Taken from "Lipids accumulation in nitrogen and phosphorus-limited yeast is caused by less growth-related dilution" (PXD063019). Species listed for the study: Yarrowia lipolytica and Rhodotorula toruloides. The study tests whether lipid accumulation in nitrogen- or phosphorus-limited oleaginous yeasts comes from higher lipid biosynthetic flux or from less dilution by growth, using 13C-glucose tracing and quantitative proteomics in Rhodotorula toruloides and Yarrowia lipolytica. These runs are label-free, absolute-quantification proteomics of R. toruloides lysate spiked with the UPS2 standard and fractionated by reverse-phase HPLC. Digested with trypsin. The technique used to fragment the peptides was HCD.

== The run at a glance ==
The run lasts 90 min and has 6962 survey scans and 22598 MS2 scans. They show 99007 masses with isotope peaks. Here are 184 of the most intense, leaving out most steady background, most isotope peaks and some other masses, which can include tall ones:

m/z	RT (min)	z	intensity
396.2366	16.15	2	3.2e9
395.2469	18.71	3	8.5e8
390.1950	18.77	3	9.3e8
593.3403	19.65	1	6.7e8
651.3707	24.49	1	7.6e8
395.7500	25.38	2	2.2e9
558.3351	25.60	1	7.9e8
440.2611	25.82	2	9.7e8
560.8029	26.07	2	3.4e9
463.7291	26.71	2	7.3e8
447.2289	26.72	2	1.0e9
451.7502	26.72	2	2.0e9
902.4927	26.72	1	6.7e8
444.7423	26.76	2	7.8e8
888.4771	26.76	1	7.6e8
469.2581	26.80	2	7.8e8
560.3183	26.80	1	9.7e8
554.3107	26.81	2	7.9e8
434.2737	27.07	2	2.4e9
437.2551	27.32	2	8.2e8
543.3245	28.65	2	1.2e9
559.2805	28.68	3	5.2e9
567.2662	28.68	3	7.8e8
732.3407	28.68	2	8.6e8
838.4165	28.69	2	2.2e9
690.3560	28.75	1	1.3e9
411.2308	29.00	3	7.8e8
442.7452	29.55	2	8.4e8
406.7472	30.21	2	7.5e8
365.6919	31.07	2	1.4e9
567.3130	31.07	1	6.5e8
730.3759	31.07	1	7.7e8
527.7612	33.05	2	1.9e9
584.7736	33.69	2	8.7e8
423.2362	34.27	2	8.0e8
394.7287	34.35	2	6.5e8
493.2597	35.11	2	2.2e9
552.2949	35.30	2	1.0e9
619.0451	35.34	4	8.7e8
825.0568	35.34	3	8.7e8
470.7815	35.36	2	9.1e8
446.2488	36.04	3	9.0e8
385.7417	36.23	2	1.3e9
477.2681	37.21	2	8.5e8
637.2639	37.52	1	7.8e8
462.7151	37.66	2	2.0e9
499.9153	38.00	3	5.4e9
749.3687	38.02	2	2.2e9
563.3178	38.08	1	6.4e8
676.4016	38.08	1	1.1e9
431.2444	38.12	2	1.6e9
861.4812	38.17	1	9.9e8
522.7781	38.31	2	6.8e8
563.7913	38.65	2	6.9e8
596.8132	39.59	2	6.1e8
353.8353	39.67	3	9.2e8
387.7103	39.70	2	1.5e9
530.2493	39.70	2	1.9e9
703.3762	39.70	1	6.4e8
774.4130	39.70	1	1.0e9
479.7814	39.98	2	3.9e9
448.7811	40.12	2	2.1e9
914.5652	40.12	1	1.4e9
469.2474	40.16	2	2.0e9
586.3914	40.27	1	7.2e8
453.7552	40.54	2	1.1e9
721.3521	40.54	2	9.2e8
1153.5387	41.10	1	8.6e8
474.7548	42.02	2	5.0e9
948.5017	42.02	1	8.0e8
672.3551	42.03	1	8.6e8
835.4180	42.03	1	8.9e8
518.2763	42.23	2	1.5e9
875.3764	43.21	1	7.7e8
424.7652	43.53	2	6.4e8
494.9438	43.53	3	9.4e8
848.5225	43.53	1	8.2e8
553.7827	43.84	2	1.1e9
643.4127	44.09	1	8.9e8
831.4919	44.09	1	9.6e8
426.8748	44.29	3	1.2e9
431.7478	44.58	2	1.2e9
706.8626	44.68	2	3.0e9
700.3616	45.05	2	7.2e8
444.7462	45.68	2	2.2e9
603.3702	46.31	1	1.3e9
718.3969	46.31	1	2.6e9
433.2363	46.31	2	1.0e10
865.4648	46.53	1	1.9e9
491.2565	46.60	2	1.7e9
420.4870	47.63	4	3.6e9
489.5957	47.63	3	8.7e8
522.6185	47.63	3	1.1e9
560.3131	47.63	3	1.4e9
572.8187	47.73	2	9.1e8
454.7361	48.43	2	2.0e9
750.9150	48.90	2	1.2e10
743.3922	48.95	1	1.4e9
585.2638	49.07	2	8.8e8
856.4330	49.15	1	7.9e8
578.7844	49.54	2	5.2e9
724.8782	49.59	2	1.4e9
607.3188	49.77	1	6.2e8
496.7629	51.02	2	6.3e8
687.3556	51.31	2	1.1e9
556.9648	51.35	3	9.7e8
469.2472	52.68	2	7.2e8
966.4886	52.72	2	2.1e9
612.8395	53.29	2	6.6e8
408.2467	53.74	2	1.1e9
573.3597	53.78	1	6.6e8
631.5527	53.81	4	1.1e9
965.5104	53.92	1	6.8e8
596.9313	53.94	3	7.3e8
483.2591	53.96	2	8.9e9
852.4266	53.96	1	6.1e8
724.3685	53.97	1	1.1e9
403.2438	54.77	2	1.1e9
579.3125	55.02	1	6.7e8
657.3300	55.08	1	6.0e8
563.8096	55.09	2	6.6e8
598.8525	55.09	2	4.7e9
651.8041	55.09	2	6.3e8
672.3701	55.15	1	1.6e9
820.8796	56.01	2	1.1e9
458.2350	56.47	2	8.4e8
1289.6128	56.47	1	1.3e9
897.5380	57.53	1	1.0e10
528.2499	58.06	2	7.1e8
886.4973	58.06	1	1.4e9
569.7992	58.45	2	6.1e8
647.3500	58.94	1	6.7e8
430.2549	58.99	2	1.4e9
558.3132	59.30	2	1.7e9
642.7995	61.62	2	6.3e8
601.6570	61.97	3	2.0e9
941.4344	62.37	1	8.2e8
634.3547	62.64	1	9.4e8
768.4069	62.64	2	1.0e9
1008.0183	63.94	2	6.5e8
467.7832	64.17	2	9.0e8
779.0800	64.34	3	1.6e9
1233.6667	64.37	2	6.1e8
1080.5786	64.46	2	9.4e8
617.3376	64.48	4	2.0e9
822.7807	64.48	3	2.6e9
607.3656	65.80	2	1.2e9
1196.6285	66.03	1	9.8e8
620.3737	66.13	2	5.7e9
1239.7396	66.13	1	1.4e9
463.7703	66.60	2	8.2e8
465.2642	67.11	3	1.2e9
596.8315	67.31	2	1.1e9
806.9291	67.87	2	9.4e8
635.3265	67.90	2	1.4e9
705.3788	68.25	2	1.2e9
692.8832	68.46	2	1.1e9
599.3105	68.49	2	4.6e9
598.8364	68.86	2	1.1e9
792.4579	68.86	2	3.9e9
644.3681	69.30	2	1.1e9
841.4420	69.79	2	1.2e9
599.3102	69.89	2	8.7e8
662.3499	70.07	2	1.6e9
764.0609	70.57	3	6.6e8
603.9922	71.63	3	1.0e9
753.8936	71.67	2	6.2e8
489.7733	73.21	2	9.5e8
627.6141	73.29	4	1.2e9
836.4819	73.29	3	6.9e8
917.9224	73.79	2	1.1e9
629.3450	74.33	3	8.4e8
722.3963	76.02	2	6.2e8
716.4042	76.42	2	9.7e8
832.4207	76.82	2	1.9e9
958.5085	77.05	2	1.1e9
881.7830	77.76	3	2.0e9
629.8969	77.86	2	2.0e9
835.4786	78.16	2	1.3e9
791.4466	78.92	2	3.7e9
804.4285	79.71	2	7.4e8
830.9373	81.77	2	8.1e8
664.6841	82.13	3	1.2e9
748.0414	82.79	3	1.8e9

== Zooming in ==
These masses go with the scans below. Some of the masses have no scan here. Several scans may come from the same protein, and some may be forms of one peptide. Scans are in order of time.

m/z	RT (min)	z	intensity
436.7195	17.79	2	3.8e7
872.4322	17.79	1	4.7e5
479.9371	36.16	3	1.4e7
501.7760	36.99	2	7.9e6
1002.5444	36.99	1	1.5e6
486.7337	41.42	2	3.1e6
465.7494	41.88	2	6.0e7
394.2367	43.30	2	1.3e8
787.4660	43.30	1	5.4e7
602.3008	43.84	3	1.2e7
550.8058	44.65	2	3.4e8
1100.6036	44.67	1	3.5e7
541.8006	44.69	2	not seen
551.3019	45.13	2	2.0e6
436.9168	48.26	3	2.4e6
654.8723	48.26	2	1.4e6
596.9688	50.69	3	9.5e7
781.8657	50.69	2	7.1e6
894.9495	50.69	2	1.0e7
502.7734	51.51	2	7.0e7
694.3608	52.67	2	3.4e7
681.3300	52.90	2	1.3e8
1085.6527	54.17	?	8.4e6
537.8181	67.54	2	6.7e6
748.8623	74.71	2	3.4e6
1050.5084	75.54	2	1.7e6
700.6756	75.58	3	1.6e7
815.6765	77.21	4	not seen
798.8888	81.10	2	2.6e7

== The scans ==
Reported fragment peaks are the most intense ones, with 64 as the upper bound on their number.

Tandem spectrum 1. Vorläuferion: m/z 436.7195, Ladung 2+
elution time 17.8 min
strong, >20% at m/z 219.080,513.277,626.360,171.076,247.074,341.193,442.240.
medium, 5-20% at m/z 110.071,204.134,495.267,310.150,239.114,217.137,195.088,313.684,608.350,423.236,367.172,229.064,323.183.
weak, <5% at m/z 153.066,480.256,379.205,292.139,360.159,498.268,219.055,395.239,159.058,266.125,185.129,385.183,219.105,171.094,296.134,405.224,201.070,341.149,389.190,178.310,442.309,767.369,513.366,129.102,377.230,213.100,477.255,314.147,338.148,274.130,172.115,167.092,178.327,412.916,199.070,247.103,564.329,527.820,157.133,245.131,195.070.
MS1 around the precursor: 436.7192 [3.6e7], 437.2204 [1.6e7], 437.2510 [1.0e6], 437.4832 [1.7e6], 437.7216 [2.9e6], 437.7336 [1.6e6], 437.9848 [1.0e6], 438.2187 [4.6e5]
Peak annotations: 110.071 (immonium H); 129.102 (y1-H2O); 157.133 (int. IA-CO); 167.092 (int. HG-CO); 185.129 (int. IA); 195.088 (int. HG); 204.134 (y2); 217.137 (int. MI-CO); 219.080 (a2); 229.064 (b2-H2O); 239.114 (int. TH); 245.131 (int. MI); 247.074 (b2); 292.139 (int. ATH-H2O); 296.134 (int. THG); 310.150 (int. ATH); 313.684 (y6++); 323.183 (y3-H2O); 341.193 (y3); 360.159 (b3); 367.172 (int. ATHG); 379.205 (y7++); 423.236 (int. IATH); 442.240 (y4); 495.267 (y5-H2O); 513.277 (y5); 608.350 (y6-H2O); 626.360 (y6)
Likeliest peptide: DMIATHGK
Estimated probability: 95%
Other contenders: none close

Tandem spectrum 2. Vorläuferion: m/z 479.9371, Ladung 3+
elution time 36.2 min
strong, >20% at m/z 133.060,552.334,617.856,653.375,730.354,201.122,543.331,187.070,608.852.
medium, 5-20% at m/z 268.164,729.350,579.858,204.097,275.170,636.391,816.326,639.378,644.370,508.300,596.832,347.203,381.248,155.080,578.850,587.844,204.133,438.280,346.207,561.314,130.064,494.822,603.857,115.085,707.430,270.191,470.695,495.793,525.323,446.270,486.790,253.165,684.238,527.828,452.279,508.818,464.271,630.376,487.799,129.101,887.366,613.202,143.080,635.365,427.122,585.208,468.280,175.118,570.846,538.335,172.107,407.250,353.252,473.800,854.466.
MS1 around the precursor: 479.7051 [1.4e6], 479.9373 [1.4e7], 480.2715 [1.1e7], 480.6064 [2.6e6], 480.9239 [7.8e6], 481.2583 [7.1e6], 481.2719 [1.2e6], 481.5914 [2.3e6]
Peak annotations: 133.060 (y1); 155.080 (int. PG); 187.070 (y2-NH3); 201.122 (int. LS); 204.097 (y2); 253.165 (b2-NH3); 268.164 (int. PGL); 270.191 (b2); 381.248 (int. PGLL); 407.250 (b3); 452.279 (b8++); 468.280 (int. PGLLS); 508.300 (b4); 508.818 (b9++); 543.331 (b10-H2O++); 552.334 (b10++); 608.852 (b11-H2O++); 617.856 (b11++); 636.391 (b5); 644.370 (b12-H2O++); 653.375 (b12++)
Likeliest peptide: LRHTKPGLLSMAN
Estimated probability: 99%
Other contenders: none close

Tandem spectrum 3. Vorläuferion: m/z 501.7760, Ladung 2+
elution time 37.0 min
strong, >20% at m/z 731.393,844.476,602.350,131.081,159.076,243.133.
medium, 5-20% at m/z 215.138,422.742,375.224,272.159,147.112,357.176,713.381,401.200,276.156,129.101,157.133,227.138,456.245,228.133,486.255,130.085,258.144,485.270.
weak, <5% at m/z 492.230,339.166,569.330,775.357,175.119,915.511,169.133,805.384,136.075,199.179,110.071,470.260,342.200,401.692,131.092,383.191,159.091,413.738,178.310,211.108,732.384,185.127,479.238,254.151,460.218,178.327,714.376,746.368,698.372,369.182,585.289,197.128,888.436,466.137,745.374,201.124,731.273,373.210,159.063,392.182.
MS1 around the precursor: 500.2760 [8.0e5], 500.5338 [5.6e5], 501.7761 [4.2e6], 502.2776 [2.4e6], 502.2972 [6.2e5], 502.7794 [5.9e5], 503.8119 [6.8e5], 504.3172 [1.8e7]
Peak annotations: 129.101 (y1-H2O); 130.085 (y1-NH3); 131.081 (a2); 147.112 (y1); 157.133 (int. AL-CO); 159.076 (b2); 185.127 (int. AL); 215.138 (int. LE-CO); 228.133 (int. VQ); 243.133 (int. LE); 254.151 (b3-H2O); 258.144 (y2-H2O); 272.159 (b3); 276.156 (y2); 339.166 (int. EVQ-H2O); 342.200 (int. LEV); 357.176 (int. EVQ); 373.210 (a4); 375.224 (y3); 383.191 (b4-H2O); 401.200 (b4); 413.738 (y7-H2O++); 422.742 (y7++); 456.245 (int. EVQV); 470.260 (int. LEVQ); 485.270 (y4-H2O); 486.255 (y4-NH3); 602.350 (y5); 713.381 (y6-H2O); 731.393 (y6); 844.476 (y7); 915.511 (y8)
Likeliest peptide: SALEVQVEK
Estimated probability: 99%
Other contenders: none close

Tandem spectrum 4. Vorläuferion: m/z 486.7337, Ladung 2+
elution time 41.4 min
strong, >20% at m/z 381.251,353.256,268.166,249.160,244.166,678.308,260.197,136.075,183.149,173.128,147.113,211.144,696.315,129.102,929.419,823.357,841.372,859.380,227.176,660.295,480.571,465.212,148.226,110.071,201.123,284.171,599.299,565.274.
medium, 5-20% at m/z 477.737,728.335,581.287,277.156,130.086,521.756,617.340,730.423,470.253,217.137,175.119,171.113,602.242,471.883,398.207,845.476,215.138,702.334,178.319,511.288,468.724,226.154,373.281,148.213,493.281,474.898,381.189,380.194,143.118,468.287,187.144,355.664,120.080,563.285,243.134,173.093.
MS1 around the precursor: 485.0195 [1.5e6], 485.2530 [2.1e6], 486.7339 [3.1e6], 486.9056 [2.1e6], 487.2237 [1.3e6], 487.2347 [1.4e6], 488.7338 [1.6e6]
Peak annotations: 129.102 (y1-H2O); 130.086 (y1-NH3); 136.075 (immonium Y); 147.113 (y1); 226.154 (y2-H2O); 244.166 (y2); 249.160 (a2); 277.156 (b2); 581.287 (y5); 678.308 (y6-H2O); 696.315 (y6); 841.372 (y7-H2O); 859.380 (y7)
Likeliest peptide: LYDDVVPK and an aluminium ion in place of three protons (+23.958 Da), position not fixed by the fragments
Estimated probability: 90%
Other contenders: none close

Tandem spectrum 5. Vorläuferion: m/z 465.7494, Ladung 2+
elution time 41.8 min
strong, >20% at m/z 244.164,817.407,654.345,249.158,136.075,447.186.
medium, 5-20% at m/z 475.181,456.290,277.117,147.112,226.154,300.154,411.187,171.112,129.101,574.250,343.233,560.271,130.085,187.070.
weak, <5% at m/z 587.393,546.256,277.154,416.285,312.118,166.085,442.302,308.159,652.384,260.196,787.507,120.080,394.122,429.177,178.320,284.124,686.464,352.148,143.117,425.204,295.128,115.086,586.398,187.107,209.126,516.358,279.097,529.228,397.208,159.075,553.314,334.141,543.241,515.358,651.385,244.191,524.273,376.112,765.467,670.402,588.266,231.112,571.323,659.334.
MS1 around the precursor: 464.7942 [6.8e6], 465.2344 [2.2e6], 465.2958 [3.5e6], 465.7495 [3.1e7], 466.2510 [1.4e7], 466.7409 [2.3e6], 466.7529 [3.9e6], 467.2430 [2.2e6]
Peak annotations: 129.101 (y1-H2O); 130.085 (y1-NH3); 136.075 (immonium Y); 147.112 (y1); 226.154 (y2-H2O); 244.164 (y2); 249.158 (a2); 277.154 (b2); 312.118 (int. D(-h2o)DV); 343.233 (y3); 376.112 (int. YD(-h2o)D); 411.187 (int. D(-h2o)DVV); 442.302 (y4); 475.181 (int. YD(-h2o)DV); 560.271 (a5); 588.266 (b5); 654.345 (y6); 817.407 (y7)
Likeliest peptide: LYD(-h2o)DVVPK
Estimated probability: 45%
Other contenders: LYDD(-h2o)VVPK (45%)

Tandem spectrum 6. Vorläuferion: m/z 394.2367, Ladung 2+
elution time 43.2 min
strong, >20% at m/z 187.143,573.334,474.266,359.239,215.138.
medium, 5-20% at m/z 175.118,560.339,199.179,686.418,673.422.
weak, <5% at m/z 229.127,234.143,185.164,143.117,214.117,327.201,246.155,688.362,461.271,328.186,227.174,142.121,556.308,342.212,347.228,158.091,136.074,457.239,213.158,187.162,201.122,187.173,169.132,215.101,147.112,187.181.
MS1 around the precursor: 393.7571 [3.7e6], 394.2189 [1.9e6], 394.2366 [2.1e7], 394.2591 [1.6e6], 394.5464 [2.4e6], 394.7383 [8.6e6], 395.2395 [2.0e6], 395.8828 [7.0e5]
Peak annotations: 158.091 (y1-NH3); 175.118 (y1); 185.164 (int. LV-CO); 187.143 (a2); 213.158 (int. LV); 215.101 (int. VD); 215.138 (b2); 229.127 (y2-NH3); 246.155 (y2); 328.186 (int. LVD); 342.212 (y3-NH3); 359.239 (y3); 457.239 (y4-NH3); 474.266 (y4); 556.308 (y5-NH3); 573.334 (y5); 686.418 (y6)
Likeliest peptide: TLVDIAR
Estimated probability: 99%
Other contenders: none close

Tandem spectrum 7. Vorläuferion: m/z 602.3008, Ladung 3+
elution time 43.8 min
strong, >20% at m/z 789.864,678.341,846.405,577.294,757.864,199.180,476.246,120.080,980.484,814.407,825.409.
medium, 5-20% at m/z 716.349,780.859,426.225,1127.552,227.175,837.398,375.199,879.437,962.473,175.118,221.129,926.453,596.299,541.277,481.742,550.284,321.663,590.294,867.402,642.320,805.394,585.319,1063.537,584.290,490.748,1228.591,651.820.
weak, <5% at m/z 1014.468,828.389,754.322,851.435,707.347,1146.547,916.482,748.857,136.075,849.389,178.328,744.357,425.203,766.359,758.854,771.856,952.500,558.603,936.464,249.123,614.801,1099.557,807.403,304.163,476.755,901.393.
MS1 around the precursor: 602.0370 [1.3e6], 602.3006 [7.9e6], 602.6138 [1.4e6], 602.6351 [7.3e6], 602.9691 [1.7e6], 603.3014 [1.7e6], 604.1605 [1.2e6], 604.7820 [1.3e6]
Peak annotations: 120.080 (immonium F); 136.075 (immonium Y); 175.118 (y1); 199.180 (a2); 221.129 (int. TF-CO); 227.175 (b2); 249.123 (int. TF); 304.163 (y2); 321.663 (b5-NH3++); 375.199 (y3); 476.246 (y4); 481.742 (b8-H2O++); 490.748 (b8++); 577.294 (y5); 596.299 (prec-H2O+++); 614.801 (b10++); 642.320 (b5-NH3); 651.820 (y11++); 678.341 (y6); 707.347 (b12-NH3++); 716.349 (y12++); 757.864 (y13-CH4SO++); 780.859 (y13-H2O++); 789.864 (y13++); 807.403 (y7-H2O); 814.407 (y14-CH4SO++); 825.409 (y7); 837.398 (y14-H2O++); 846.405 (y14++); 879.437 (b7); 916.482 (b8-CH4SO); 926.453 (y8); 962.473 (b8-H2O); 980.484 (b8); 1099.557 (a9); 1127.552 (b9); 1146.547 (y10); 1228.591 (b10)
Likeliest peptide: ILM(ox)ERGYTFTTTAER
Estimated probability: 99%
Other contenders: none close

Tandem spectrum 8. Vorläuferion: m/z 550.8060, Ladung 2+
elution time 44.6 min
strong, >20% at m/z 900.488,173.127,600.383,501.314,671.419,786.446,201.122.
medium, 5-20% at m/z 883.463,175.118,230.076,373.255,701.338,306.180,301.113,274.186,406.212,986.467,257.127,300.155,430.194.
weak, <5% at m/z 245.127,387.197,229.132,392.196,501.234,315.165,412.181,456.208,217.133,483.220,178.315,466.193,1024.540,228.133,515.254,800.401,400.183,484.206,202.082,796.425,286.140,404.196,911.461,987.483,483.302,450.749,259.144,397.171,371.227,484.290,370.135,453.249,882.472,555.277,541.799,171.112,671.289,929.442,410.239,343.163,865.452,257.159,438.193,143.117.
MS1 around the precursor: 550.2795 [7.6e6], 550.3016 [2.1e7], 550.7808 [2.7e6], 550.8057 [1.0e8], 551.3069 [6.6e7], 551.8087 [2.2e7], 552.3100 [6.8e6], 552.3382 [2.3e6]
Peak annotations: 143.117 (int. AV-CO); 171.112 (int. AV); 173.127 (a2); 175.118 (y1); 201.122 (b2); 202.082 (int. ND-CO); 228.133 (int. LN); 230.076 (int. ND); 257.159 (y2-NH3); 274.186 (y2); 286.140 (int. DAV); 301.113 (int. NDA); 315.165 (b3); 343.163 (int. LND); 373.255 (y3); 400.183 (int. NDAV); 412.181 (b4-H2O); 430.194 (b4); 450.749 (y8++); 483.220 (b5-H2O); 483.302 (y4-H2O); 484.206 (b5-NH3); 484.290 (y4-NH3); 501.234 (b5); 501.314 (y4); 541.799 (prec-H2O++); 600.383 (y5); 671.419 (y6); 786.446 (y7); 882.472 (y8-H2O); 883.463 (y8-NH3); 900.488 (y8)
Likeliest peptide: SLNDAVQVVR
Estimated probability: 99%
Other contenders: none close

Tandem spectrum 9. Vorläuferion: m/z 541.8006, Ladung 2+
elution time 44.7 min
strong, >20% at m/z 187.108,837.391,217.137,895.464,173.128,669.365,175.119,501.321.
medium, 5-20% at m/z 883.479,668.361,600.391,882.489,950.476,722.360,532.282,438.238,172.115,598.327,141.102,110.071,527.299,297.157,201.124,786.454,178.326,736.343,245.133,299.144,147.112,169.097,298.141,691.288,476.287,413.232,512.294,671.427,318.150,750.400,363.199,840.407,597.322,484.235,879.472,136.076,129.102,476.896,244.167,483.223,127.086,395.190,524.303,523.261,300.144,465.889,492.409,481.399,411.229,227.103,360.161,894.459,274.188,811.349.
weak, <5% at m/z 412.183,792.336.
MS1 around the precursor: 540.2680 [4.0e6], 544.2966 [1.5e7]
Peak annotations: 173.128 (a2); 175.119 (y1); 201.124 (b2); 274.188 (y2); 297.157 (b3-H2O); 298.141 (b3-NH3); 412.183 (b4); 483.223 (b5); 501.321 (y4); 600.391 (y5); 671.427 (y6); 882.489 (y8)
Likeliest peptide: SLND(-h2o)AVQVVR
Estimated probability: 40%
Other contenders: S(-h2o)LNDAVQVVR (20%)

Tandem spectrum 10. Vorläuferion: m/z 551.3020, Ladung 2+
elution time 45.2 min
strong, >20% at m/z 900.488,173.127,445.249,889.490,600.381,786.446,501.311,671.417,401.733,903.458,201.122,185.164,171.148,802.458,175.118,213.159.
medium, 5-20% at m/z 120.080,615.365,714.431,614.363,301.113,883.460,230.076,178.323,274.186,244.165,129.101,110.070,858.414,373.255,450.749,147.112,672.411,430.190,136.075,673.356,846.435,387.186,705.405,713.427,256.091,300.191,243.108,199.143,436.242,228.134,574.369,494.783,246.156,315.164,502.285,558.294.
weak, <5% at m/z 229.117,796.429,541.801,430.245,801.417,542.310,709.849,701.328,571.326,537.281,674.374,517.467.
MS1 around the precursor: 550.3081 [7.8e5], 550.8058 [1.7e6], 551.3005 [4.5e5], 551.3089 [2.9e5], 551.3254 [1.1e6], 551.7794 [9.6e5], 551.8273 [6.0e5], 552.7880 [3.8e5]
Peak annotations: 171.148 (int. VV-CO); 173.127 (a2); 175.118 (y1); 199.143 (int. VV); 201.122 (b2); 228.134 (int. LN); 230.076 (int. ND); 274.186 (y2); 301.113 (int. NDA); 315.164 (b3); 373.255 (y3); 430.190 (b4); 450.749 (y8++); 501.311 (y4); 541.801 (prec-H2O++); 600.381 (y5); 671.417 (y6); 786.446 (y7); 883.460 (y8-NH3); 900.488 (y8)
Likeliest peptide: SLNDAVQVVR with an M+1 precursor
Estimated probability: 90%
Other contenders: none close

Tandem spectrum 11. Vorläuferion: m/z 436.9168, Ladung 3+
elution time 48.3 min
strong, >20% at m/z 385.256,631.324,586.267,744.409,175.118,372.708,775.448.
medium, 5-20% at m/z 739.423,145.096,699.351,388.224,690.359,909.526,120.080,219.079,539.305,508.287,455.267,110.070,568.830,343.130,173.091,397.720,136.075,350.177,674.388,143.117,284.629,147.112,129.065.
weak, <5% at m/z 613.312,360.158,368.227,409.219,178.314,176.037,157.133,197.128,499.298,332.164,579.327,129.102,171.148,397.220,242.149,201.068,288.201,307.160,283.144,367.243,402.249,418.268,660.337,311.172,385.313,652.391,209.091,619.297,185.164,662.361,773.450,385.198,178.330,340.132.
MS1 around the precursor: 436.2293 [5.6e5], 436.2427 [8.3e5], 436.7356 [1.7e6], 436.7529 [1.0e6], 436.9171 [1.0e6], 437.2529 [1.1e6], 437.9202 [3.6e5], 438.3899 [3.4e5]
Peak annotations: 110.070 (immonium H); 145.096 (a2); 173.091 (b2); 175.118 (y1); 288.201 (y2); 402.249 (y3); 455.267 (y8++); 539.305 (y4); 568.830 (y11++); 652.391 (y5); 739.423 (y6); 909.526 (y8)
Likeliest peptide: TAGGIGLSIHNIR
Estimated probability: 99%
Other contenders: none close

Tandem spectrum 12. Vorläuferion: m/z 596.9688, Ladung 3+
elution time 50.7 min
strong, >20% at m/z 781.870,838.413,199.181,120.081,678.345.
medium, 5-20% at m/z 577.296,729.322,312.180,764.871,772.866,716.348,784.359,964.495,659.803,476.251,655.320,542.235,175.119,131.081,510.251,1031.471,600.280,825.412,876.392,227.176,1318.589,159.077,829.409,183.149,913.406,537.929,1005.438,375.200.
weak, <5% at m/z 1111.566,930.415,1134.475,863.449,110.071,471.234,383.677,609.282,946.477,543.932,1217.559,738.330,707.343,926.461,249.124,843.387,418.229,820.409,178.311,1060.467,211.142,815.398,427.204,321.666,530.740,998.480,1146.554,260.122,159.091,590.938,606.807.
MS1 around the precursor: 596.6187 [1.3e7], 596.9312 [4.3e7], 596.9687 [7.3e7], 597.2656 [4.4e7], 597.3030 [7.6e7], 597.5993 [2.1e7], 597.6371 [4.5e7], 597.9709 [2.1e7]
Against scan 7, the neutral mass is about 16.00 Da lighter. The peaks in common include scan 7's y3, y4, y5, y6, y7, y8, y10 and y12++. Moved by the same mass, divided by the ion's charge: that scan's b7 to 863.449, b8 to 964.495, b9 to 1111.566, b10++ to 606.807, y13++ to 781.870.
Peak annotations: 120.081 (immonium F); 175.119 (y1); 199.181 (a2); 227.176 (b2); 249.124 (int. TF); 375.200 (y3); 476.251 (y4); 577.296 (y5); 606.807 (b10++); 678.345 (y6); 707.343 (y12-H2O++); 716.348 (y12++); 772.866 (y13-H2O++); 781.870 (y13++); 825.412 (y7); 829.409 (y14-H2O++); 838.413 (y14++); 863.449 (b7); 926.461 (y8); 946.477 (b8-H2O); 964.495 (b8); 1111.566 (b9); 1146.554 (y10)
Likeliest peptide: ILMERGYTFTTTAER
Estimated probability: 99%
Other contenders: none close
Likely also present: HGYIEEFEEIDDHR/3 at m/z 596.93, with 312.180 (y2); 427.204 (y3); 471.234 (b4); 542.235 (y4); 600.280 (b5); 655.320 (y5); 729.322 (b6); 784.359 (y6); 876.392 (b7); 913.406 (y7); 1005.438 (b8); 1060.467 (y8); 1134.475 (b9)

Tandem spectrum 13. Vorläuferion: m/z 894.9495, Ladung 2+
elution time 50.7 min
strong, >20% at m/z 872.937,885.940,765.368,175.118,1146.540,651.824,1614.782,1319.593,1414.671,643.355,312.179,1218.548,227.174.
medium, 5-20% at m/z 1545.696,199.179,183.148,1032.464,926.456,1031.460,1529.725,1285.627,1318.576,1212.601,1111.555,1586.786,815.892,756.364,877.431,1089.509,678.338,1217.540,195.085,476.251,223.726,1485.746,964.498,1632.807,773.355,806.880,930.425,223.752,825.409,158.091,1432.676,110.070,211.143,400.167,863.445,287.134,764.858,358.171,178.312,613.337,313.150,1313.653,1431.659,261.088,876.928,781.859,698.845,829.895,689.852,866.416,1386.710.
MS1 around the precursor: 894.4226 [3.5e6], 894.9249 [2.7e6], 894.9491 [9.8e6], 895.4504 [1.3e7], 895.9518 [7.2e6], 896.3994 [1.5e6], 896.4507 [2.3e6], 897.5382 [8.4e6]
The same neutral mass as scan 12, in a different charge state and at about the same time. Shared peaks include that scan's b9, y1, y4, y6, y7, y8, y10 and y13++.
Peak annotations: 158.091 (y1-NH3); 175.118 (y1); 199.179 (a2); 227.174 (b2); 261.088 (int. ME); 287.134 (y2-NH3); 358.171 (y3-NH3); 476.251 (y4); 643.355 (b5); 651.824 (y11++); 678.338 (y6); 698.845 (b12-H2O++); 773.355 (y13-NH3++); 781.859 (y13++); 825.409 (y7); 829.895 (y14-NH3++); 863.445 (b7); 885.940 (prec-H2O++); 926.456 (y8); 964.498 (b8); 1089.509 (y9); 1111.555 (b9); 1146.540 (y10); 1212.601 (b10); 1285.627 (y11-NH3); 1313.653 (b11); 1414.671 (y12-NH3); 1431.659 (y12); 1485.746 (b13); 1545.696 (y13-NH3); 1586.786 (a14); 1614.782 (b14)
Likeliest peptide: ILMERGYTFTTTAER
Estimated probability: 99%
Other contenders: none close

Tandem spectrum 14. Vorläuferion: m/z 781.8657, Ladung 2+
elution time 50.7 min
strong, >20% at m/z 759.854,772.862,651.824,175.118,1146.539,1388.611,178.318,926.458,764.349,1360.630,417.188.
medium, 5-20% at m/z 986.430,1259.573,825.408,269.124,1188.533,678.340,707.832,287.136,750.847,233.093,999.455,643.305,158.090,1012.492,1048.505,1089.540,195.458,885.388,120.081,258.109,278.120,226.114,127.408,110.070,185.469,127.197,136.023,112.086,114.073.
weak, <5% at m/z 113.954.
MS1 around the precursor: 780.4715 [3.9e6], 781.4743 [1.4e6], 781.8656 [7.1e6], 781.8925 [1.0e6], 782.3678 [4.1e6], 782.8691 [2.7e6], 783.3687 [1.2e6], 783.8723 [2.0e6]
Relative to scan 13, the neutral mass is about 226.17 Da lighter. The two peak together, so the shorter may have broken off the longer in the ion source. Recurring here: scan 13's y1, y6, y7, y8, y10 and y11++. Moved by the same mass: that scan's b5 to 417.188 (b3 here), b9 to 885.388 (b7 here), b10 to 986.430 (b8 here), b13 to 1259.573 (b11 here), b14 to 1388.611 (b12 here).
Peak annotations: 112.086 (immonium R-NH3); 120.081 (immonium F); 158.090 (y1-NH3); 175.118 (y1); 233.093 (a2); 287.136 (y2-NH3); 417.188 (b3); 643.305 (y11-NH3++); 651.824 (y11++); 678.340 (y6); 707.832 (y12-NH3++); 772.862 (prec-H2O++); 825.408 (y7); 885.388 (b7); 926.458 (y8); 986.430 (b8); 1146.539 (y10); 1188.533 (b10); 1259.573 (b11); 1388.611 (b12)
Likeliest peptide: MERGYTFTTTAER
Estimated probability: 99%
Other contenders: none close

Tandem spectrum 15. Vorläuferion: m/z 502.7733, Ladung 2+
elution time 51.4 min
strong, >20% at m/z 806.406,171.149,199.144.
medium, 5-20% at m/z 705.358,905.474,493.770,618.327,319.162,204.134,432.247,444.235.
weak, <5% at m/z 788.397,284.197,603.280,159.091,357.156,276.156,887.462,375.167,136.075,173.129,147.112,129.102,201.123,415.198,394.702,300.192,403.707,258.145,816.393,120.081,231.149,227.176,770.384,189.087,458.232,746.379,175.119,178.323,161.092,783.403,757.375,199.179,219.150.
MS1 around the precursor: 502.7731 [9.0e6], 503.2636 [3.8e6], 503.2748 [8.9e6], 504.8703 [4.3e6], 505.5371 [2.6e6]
Peak annotations: 129.102 (y1-H2O); 147.112 (y1); 159.091 (immonium W); 161.092 (int. TS-CO); 171.149 (a2); 173.129 (int. VT-CO); 189.087 (int. TS); 199.144 (b2); 201.123 (int. VT); 204.134 (y2); 300.192 (b3); 319.162 (y3); 357.156 (int. TSW-H2O); 375.167 (int. TSW); 394.702 (y7-H2O++); 403.707 (y7++); 415.198 (int. WLD); 432.247 (y4); 444.235 (y8-H2O++); 493.770 (prec-H2O++); 618.327 (y5); 705.358 (y6); 783.403 (b7-H2O); 788.397 (y7-H2O); 806.406 (y7); 887.462 (y8-H2O); 905.474 (y8)
Likeliest peptide: VVTSWLDGK
Estimated probability: 99%
Other contenders: none close

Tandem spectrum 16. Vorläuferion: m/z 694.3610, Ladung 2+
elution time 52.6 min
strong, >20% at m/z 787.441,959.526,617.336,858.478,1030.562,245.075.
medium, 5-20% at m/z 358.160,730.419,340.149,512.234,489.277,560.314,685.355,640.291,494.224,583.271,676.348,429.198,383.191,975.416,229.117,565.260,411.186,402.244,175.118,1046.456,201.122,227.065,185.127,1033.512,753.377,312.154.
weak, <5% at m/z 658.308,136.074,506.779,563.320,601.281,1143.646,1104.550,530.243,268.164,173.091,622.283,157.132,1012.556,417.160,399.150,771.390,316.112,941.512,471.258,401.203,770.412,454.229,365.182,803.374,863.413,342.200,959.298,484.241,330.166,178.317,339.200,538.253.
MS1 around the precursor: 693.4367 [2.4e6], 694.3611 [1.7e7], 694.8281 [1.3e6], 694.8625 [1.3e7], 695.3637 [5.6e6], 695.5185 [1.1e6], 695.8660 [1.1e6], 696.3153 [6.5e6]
Peak annotations: 157.132 (int. LA-CO); 173.091 (int. AT); 175.118 (y1); 185.127 (int. LA); 201.122 (int. DL-CO); 227.065 (b2-H2O); 229.117 (int. DL); 245.075 (b2); 330.166 (a3); 340.149 (b3-H2O); 358.160 (b3); 401.203 (a4); 402.244 (y4); 411.186 (b4-H2O); 429.198 (b4); 471.258 (y11-H2O++); 489.277 (y5); 506.779 (y12-H2O++); 512.234 (b5-H2O); 530.243 (b5); 560.314 (y6); 563.320 (y13-H2O++); 583.271 (b6-H2O); 601.281 (b6); 617.336 (y7); 640.291 (b7-H2O); 658.308 (b7); 685.355 (prec-H2O++); 730.419 (y8); 753.377 (b8-H2O); 770.412 (y9-NH3); 771.390 (b8); 787.441 (y9); 858.478 (y10); 941.512 (y11-H2O); 959.526 (y11); 1012.556 (y12-H2O); 1030.562 (y12); 1143.646 (y13)
Likeliest peptide: EDLATAGLGASGGLR
Estimated probability: 99%
Other contenders: none close

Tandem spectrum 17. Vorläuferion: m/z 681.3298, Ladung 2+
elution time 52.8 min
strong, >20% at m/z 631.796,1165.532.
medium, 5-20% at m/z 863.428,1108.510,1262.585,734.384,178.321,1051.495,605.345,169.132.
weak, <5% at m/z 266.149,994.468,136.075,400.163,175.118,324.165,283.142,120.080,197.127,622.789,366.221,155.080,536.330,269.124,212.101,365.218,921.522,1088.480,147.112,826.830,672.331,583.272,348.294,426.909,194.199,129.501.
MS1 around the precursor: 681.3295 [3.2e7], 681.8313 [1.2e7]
Peak annotations: 155.080 (int. PG); 169.132 (a2); 175.118 (y1); 197.127 (b2); 212.101 (int. PGG); 269.124 (int. PGGG); 400.163 (int. PGGGM); 583.272 (y11++); 605.345 (y5); 622.789 (y12-H2O++); 631.796 (y12++); 672.331 (prec-H2O++); 734.384 (y6); 863.428 (y7); 994.468 (y8); 1051.495 (y9); 1088.480 (b11); 1108.510 (y10); 1165.532 (y11); 1262.585 (y12)
Likeliest peptide: VPGGGMEESMLVR
Estimated probability: 99%
Other contenders: none close

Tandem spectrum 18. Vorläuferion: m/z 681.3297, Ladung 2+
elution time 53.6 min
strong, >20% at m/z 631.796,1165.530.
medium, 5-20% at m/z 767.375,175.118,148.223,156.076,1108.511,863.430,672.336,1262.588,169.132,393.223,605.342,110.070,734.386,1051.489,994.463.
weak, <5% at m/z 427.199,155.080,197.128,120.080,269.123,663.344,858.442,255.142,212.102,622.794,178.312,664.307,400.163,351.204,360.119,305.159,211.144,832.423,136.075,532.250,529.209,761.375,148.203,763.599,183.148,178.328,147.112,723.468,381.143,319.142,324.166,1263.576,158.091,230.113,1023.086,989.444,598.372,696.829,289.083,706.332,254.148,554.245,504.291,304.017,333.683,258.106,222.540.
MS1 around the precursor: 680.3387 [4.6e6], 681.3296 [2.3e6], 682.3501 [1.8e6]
Same precursor as scan 17. The peaks in common include that scan's y6, y7, y8, y9, y10, y11, y12 and y12++.
Peak annotations: 155.080 (int. PG); 158.091 (y1-NH3); 169.132 (a2); 175.118 (y1); 197.128 (b2); 212.102 (int. PGG); 254.148 (b3); 269.123 (int. PGGG); 400.163 (int. PGGGM); 529.209 (int. PGGGME); 605.342 (y5); 622.794 (y12-H2O++); 631.796 (y12++); 734.386 (y6); 863.430 (y7); 994.463 (y8); 1051.489 (y9); 1108.511 (y10); 1165.530 (y11); 1262.588 (y12)
Likeliest peptide: VPGGGMEESMLVR
Estimated probability: 99%
Other contenders: none close

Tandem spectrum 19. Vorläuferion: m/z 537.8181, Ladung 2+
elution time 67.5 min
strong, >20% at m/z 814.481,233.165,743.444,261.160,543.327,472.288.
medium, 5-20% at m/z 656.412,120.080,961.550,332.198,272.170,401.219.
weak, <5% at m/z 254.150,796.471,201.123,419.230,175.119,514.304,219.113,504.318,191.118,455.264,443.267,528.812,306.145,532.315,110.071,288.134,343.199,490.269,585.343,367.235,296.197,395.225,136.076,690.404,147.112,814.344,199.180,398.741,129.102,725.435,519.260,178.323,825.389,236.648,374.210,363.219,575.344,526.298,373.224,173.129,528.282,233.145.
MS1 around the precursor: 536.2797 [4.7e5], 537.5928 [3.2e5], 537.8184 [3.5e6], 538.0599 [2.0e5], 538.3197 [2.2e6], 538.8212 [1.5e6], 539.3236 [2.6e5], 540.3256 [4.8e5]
Peak annotations: 120.080 (immonium F); 173.129 (int. SL-CO); 175.119 (y1); 191.118 (int. FA-CO); 201.123 (int. SL); 219.113 (int. FA); 233.165 (a2); 261.160 (b2); 272.170 (y5++); 288.134 (int. FAS-H2O); 306.145 (int. FAS); 332.198 (b3); 343.199 (int. ASLA); 363.219 (y7-H2O++); 398.741 (y8-H2O++); 401.219 (b4-H2O); 419.230 (b4); 455.264 (y4-NH3); 472.288 (y4); 504.318 (a5); 514.304 (b5-H2O); 526.298 (y5-NH3); 528.812 (prec-H2O++); 532.315 (b5); 543.327 (y5); 585.343 (b6-H2O); 656.412 (y6); 725.435 (y7-H2O); 743.444 (y7); 796.471 (y8-H2O); 814.481 (y8); 961.550 (y9)
Likeliest peptide: LFASLAPLSR
Estimated probability: 99%
Other contenders: none close

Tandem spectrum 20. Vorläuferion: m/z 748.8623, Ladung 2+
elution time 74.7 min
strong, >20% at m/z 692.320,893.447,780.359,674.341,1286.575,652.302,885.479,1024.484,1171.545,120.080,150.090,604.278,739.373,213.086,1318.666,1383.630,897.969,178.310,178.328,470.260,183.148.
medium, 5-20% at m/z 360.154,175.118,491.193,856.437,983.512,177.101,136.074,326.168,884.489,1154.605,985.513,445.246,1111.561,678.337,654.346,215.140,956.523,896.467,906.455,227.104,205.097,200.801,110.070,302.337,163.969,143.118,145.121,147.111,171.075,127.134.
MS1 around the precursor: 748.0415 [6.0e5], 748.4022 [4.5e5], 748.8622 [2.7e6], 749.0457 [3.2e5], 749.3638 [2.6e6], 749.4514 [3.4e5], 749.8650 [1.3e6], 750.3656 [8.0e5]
Peak annotations: 120.080 (immonium F); 175.118 (y1); 183.148 (a2); 213.086 (int. PD); 326.168 (b3); 360.154 (int. PDF); 491.193 (int. PDFM); 604.278 (b5); 652.302 (y6); 692.320 (y12++); 780.359 (y7); 893.447 (y8); 1024.484 (y9); 1171.545 (y10); 1286.575 (y11); 1383.630 (y12)
Likeliest peptide: IPDFMLQGGDFTR
Estimated probability: 99%
Other contenders: none close

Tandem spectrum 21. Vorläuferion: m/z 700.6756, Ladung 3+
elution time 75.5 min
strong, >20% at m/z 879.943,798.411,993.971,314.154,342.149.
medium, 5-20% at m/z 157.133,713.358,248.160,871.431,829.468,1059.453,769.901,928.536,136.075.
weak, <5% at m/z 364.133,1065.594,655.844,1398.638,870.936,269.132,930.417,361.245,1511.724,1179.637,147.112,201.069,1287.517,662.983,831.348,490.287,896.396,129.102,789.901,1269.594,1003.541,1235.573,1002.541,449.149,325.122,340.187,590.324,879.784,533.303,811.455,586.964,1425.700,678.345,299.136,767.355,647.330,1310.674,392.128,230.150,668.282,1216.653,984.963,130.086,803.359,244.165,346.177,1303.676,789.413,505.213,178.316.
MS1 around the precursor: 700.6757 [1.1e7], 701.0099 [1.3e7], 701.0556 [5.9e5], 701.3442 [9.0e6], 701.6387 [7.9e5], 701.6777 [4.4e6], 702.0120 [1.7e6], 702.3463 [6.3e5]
Peak annotations: 129.102 (y1-H2O); 130.086 (y1-NH3); 136.075 (immonium Y); 147.112 (y1); 230.150 (y2-H2O); 248.160 (y2); 314.154 (a2); 340.187 (int. EPI); 342.149 (b2); 361.245 (y3); 364.133 (int. C(nem)Y-CO); 392.128 (int. C(nem)Y); 449.149 (int. C(nem)YG); 490.287 (y4); 505.213 (b3); 533.303 (y9++); 586.964 (y15+++); 590.324 (y10++); 647.330 (y11-NH3++); 655.844 (y11++); 662.983 (y16+++); 713.358 (y12++); 769.901 (y13++); 789.413 (y14-H2O++); 789.901 (y14-NH3++); 798.411 (y14++); 811.455 (y7-H2O); 829.468 (y7); 870.936 (y15-H2O++); 871.431 (y15-NH3++); 879.943 (y15++); 928.536 (y8); 984.963 (y16-H2O++); 993.971 (y16++); 1065.594 (y9); 1179.637 (y10); 1310.674 (y11); 1425.700 (y12)
Likeliest peptide: LC(nem)YGLDMNHVEPIEITK
Estimated probability: 99%
Other contenders: none close

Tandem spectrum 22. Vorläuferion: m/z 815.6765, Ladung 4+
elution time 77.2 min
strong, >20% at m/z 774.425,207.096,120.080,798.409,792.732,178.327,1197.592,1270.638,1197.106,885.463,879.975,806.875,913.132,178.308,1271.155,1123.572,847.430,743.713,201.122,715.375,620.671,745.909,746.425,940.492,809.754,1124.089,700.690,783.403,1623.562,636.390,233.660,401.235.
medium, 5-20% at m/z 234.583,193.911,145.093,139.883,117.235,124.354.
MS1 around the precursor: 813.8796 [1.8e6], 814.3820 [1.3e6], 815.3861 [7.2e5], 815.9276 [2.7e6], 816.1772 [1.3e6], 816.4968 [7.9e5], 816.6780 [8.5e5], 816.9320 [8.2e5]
Peak annotations: 120.080 (immonium F); 201.122 (int. LS); 207.096 (y2); 401.235 (int. TTVV); 620.671 (b18+++); 636.390 (b5); 745.909 (b14++); 774.425 (b15++); 798.409 (b23+++); 847.430 (b24+++); 879.975 (b17++); 1123.572 (b22++); 1197.106 (b23++); 1270.638 (b24++)
Likeliest peptide: LRHTKPGLLSMANAGPNTNGSQFFITTVVTS
Estimated probability: 90%
Other contenders: none close

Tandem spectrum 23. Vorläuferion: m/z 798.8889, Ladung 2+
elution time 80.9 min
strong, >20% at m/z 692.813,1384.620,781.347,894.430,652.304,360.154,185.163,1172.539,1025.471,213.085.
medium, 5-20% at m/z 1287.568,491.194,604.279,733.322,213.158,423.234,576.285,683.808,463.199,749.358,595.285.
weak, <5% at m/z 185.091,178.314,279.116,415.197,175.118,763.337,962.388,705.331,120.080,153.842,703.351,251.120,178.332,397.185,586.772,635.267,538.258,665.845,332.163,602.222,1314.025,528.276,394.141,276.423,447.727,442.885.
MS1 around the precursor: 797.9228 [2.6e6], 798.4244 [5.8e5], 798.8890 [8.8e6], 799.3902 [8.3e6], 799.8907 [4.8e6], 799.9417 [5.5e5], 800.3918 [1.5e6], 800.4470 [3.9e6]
Peak annotations: 120.080 (immonium F); 175.118 (y1); 185.091 (int. PD-CO); 185.163 (a2); 213.085 (int. PD); 213.158 (b2); 251.120 (int. FM-CO); 279.116 (int. FM); 360.154 (int. PDF); 394.141 (int. DFM); 423.234 (y3); 491.194 (int. PDFM); 538.258 (y4); 586.772 (y10++); 595.285 (y5); 604.279 (int. PDFML); 652.304 (y6); 683.808 (y12-H2O++); 692.813 (y12++); 703.351 (b6); 733.322 (int. PDFMLQ(deam)); 749.358 (y13++); 763.337 (y7-H2O); 781.347 (y7); 894.430 (y8); 1025.471 (y9); 1172.539 (y10); 1287.568 (y11); 1384.620 (y12)
Likeliest peptide: VIPDFMLQ(deam)GGDFTR
Estimated probability: 99%
Other contenders: none close

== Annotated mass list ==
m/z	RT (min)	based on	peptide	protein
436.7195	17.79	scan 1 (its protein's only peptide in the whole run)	DMIATHGK	Activator of Hsp90 ATPase (A0A0K3CHM7) (rests on one peptide)
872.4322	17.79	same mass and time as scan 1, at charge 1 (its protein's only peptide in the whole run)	DMIATHGK	Activator of Hsp90 ATPase (A0A0K3CHM7) (rests on one peptide)
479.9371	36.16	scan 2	LRHTKPGLLSMAN	Peptidyl-prolyl cis-trans isomerase (A0A511K8Q7)
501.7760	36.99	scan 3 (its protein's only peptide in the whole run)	SALEVQVEK	BY PROTMAP: gi|472583651|gb|EMS21275.1| glutaredoxin domain containing protein [Rhodosporidium toruloides NP11] gi|647403306|emb|CDR49448.1| RHTO0S26e01992g1_1 [Rhodosporidium toruloides] (A0A0K3CDE9) (rests on one peptide)
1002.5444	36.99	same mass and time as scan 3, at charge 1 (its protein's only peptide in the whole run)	SALEVQVEK	BY PROTMAP: gi|472583651|gb|EMS21275.1| glutaredoxin domain containing protein [Rhodosporidium toruloides NP11] gi|647403306|emb|CDR49448.1| RHTO0S26e01992g1_1 [Rhodosporidium toruloides] (A0A0K3CDE9) (rests on one peptide)
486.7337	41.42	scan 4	LYDDVVPK, carrying an aluminium ion in place of three protons (+23.958 Da) at an undetermined site	Peptidyl-prolyl cis-trans isomerase (A0A511K8Q7)
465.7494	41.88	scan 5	LYD(-h2o)DVVPK (site uncertain)	Peptidyl-prolyl cis-trans isomerase (A0A511K8Q7)
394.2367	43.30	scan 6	TLVDIAR	T-complex protein 1 subunit eta (A0A061BGP6)
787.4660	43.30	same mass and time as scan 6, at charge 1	TLVDIAR	T-complex protein 1 subunit eta (A0A061BGP6)
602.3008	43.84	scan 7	ILM(ox)ERGYTFTTTAER	ACT1
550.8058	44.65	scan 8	SLNDAVQVVR	T-complex protein 1 subunit eta (A0A061BGP6)
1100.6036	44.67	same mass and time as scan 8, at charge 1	SLNDAVQVVR	T-complex protein 1 subunit eta (A0A061BGP6)
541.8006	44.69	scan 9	SLND(-h2o)AVQVVR (only a guess)	T-complex protein 1 subunit eta (A0A061BGP6), if the peptide is right
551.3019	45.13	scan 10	SLNDAVQVVR with an M+1 precursor	T-complex protein 1 subunit eta (A0A061BGP6)
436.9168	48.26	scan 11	TAGGIGLSIHNIR	Ribonucleoside-diphosphate reductase (A0A2S9ZXT2)
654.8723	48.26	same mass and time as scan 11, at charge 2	TAGGIGLSIHNIR	Ribonucleoside-diphosphate reductase (A0A2S9ZXT2)
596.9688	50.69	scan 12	ILMERGYTFTTTAER	ACT1
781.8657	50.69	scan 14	MERGYTFTTTAER	ACT1
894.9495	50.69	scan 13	ILMERGYTFTTTAER	ACT1
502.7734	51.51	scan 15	VVTSWLDGK	Peptidyl-prolyl cis-trans isomerase (A0A511K8Q7)
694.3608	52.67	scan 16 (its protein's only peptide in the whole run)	EDLATAGLGASGGLR	Mitochondrial carrier domain-containing protein (A0A0K3CJ60) (rests on one peptide)
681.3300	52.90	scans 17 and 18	VPGGGMEESMLVR	T-complex protein 1 subunit eta (A0A061BGP6)
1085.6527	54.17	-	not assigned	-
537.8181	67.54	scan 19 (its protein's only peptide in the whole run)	LFASLAPLSR	Armadillo-type fold (A0A2T0A3L8) (rests on one peptide)
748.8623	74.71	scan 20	IPDFMLQGGDFTR	Peptidyl-prolyl cis-trans isomerase (A0A511K8Q7)
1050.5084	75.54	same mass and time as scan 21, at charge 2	LC(nem)YGLDMNHVEPIEITK	Ribonucleoside-diphosphate reductase (A0A2S9ZXT2)
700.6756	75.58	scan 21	LC(nem)YGLDMNHVEPIEITK	Ribonucleoside-diphosphate reductase (A0A2S9ZXT2)
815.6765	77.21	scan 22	LRHTKPGLLSMANAGPNTNGSQFFITTVVTS	Peptidyl-prolyl cis-trans isomerase (A0A511K8Q7)
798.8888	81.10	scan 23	VIPDFMLQ(deam)GGDFTR	Peptidyl-prolyl cis-trans isomerase (A0A511K8Q7)

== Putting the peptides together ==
- Scans 2, 4, 5, 15, 20, 22 and 23: 6 peptides of Peptidyl-prolyl cis-trans isomerase (Rt10032_c02g0744, A0A511K8Q7). These scans cover residues 36-43, 68-81 and 102-137 of its 177 residues.
- Scans 6, 8, 10, 17 and 18: 3 peptides of T-complex protein 1 subunit eta (RHTO0S_23e01090g, A0A061BGP6). These scans cover residues 85-91, 208-220 and 396-405 of its 565 residues. Scan 9 may belong here too.
- Scans 7, 12, 13 and 14: 2 peptides of Actin (ACT1, A0A061B6H5). These scans cover residues 192-206 of its 375 residues.
- Scans 11 and 21: 2 peptides of Ribonucleoside-diphosphate reductase (AAT19DRAFT_11290, A0A2S9ZXT2). These scans cover residues 26-42 and 245-257 of its 932 residues.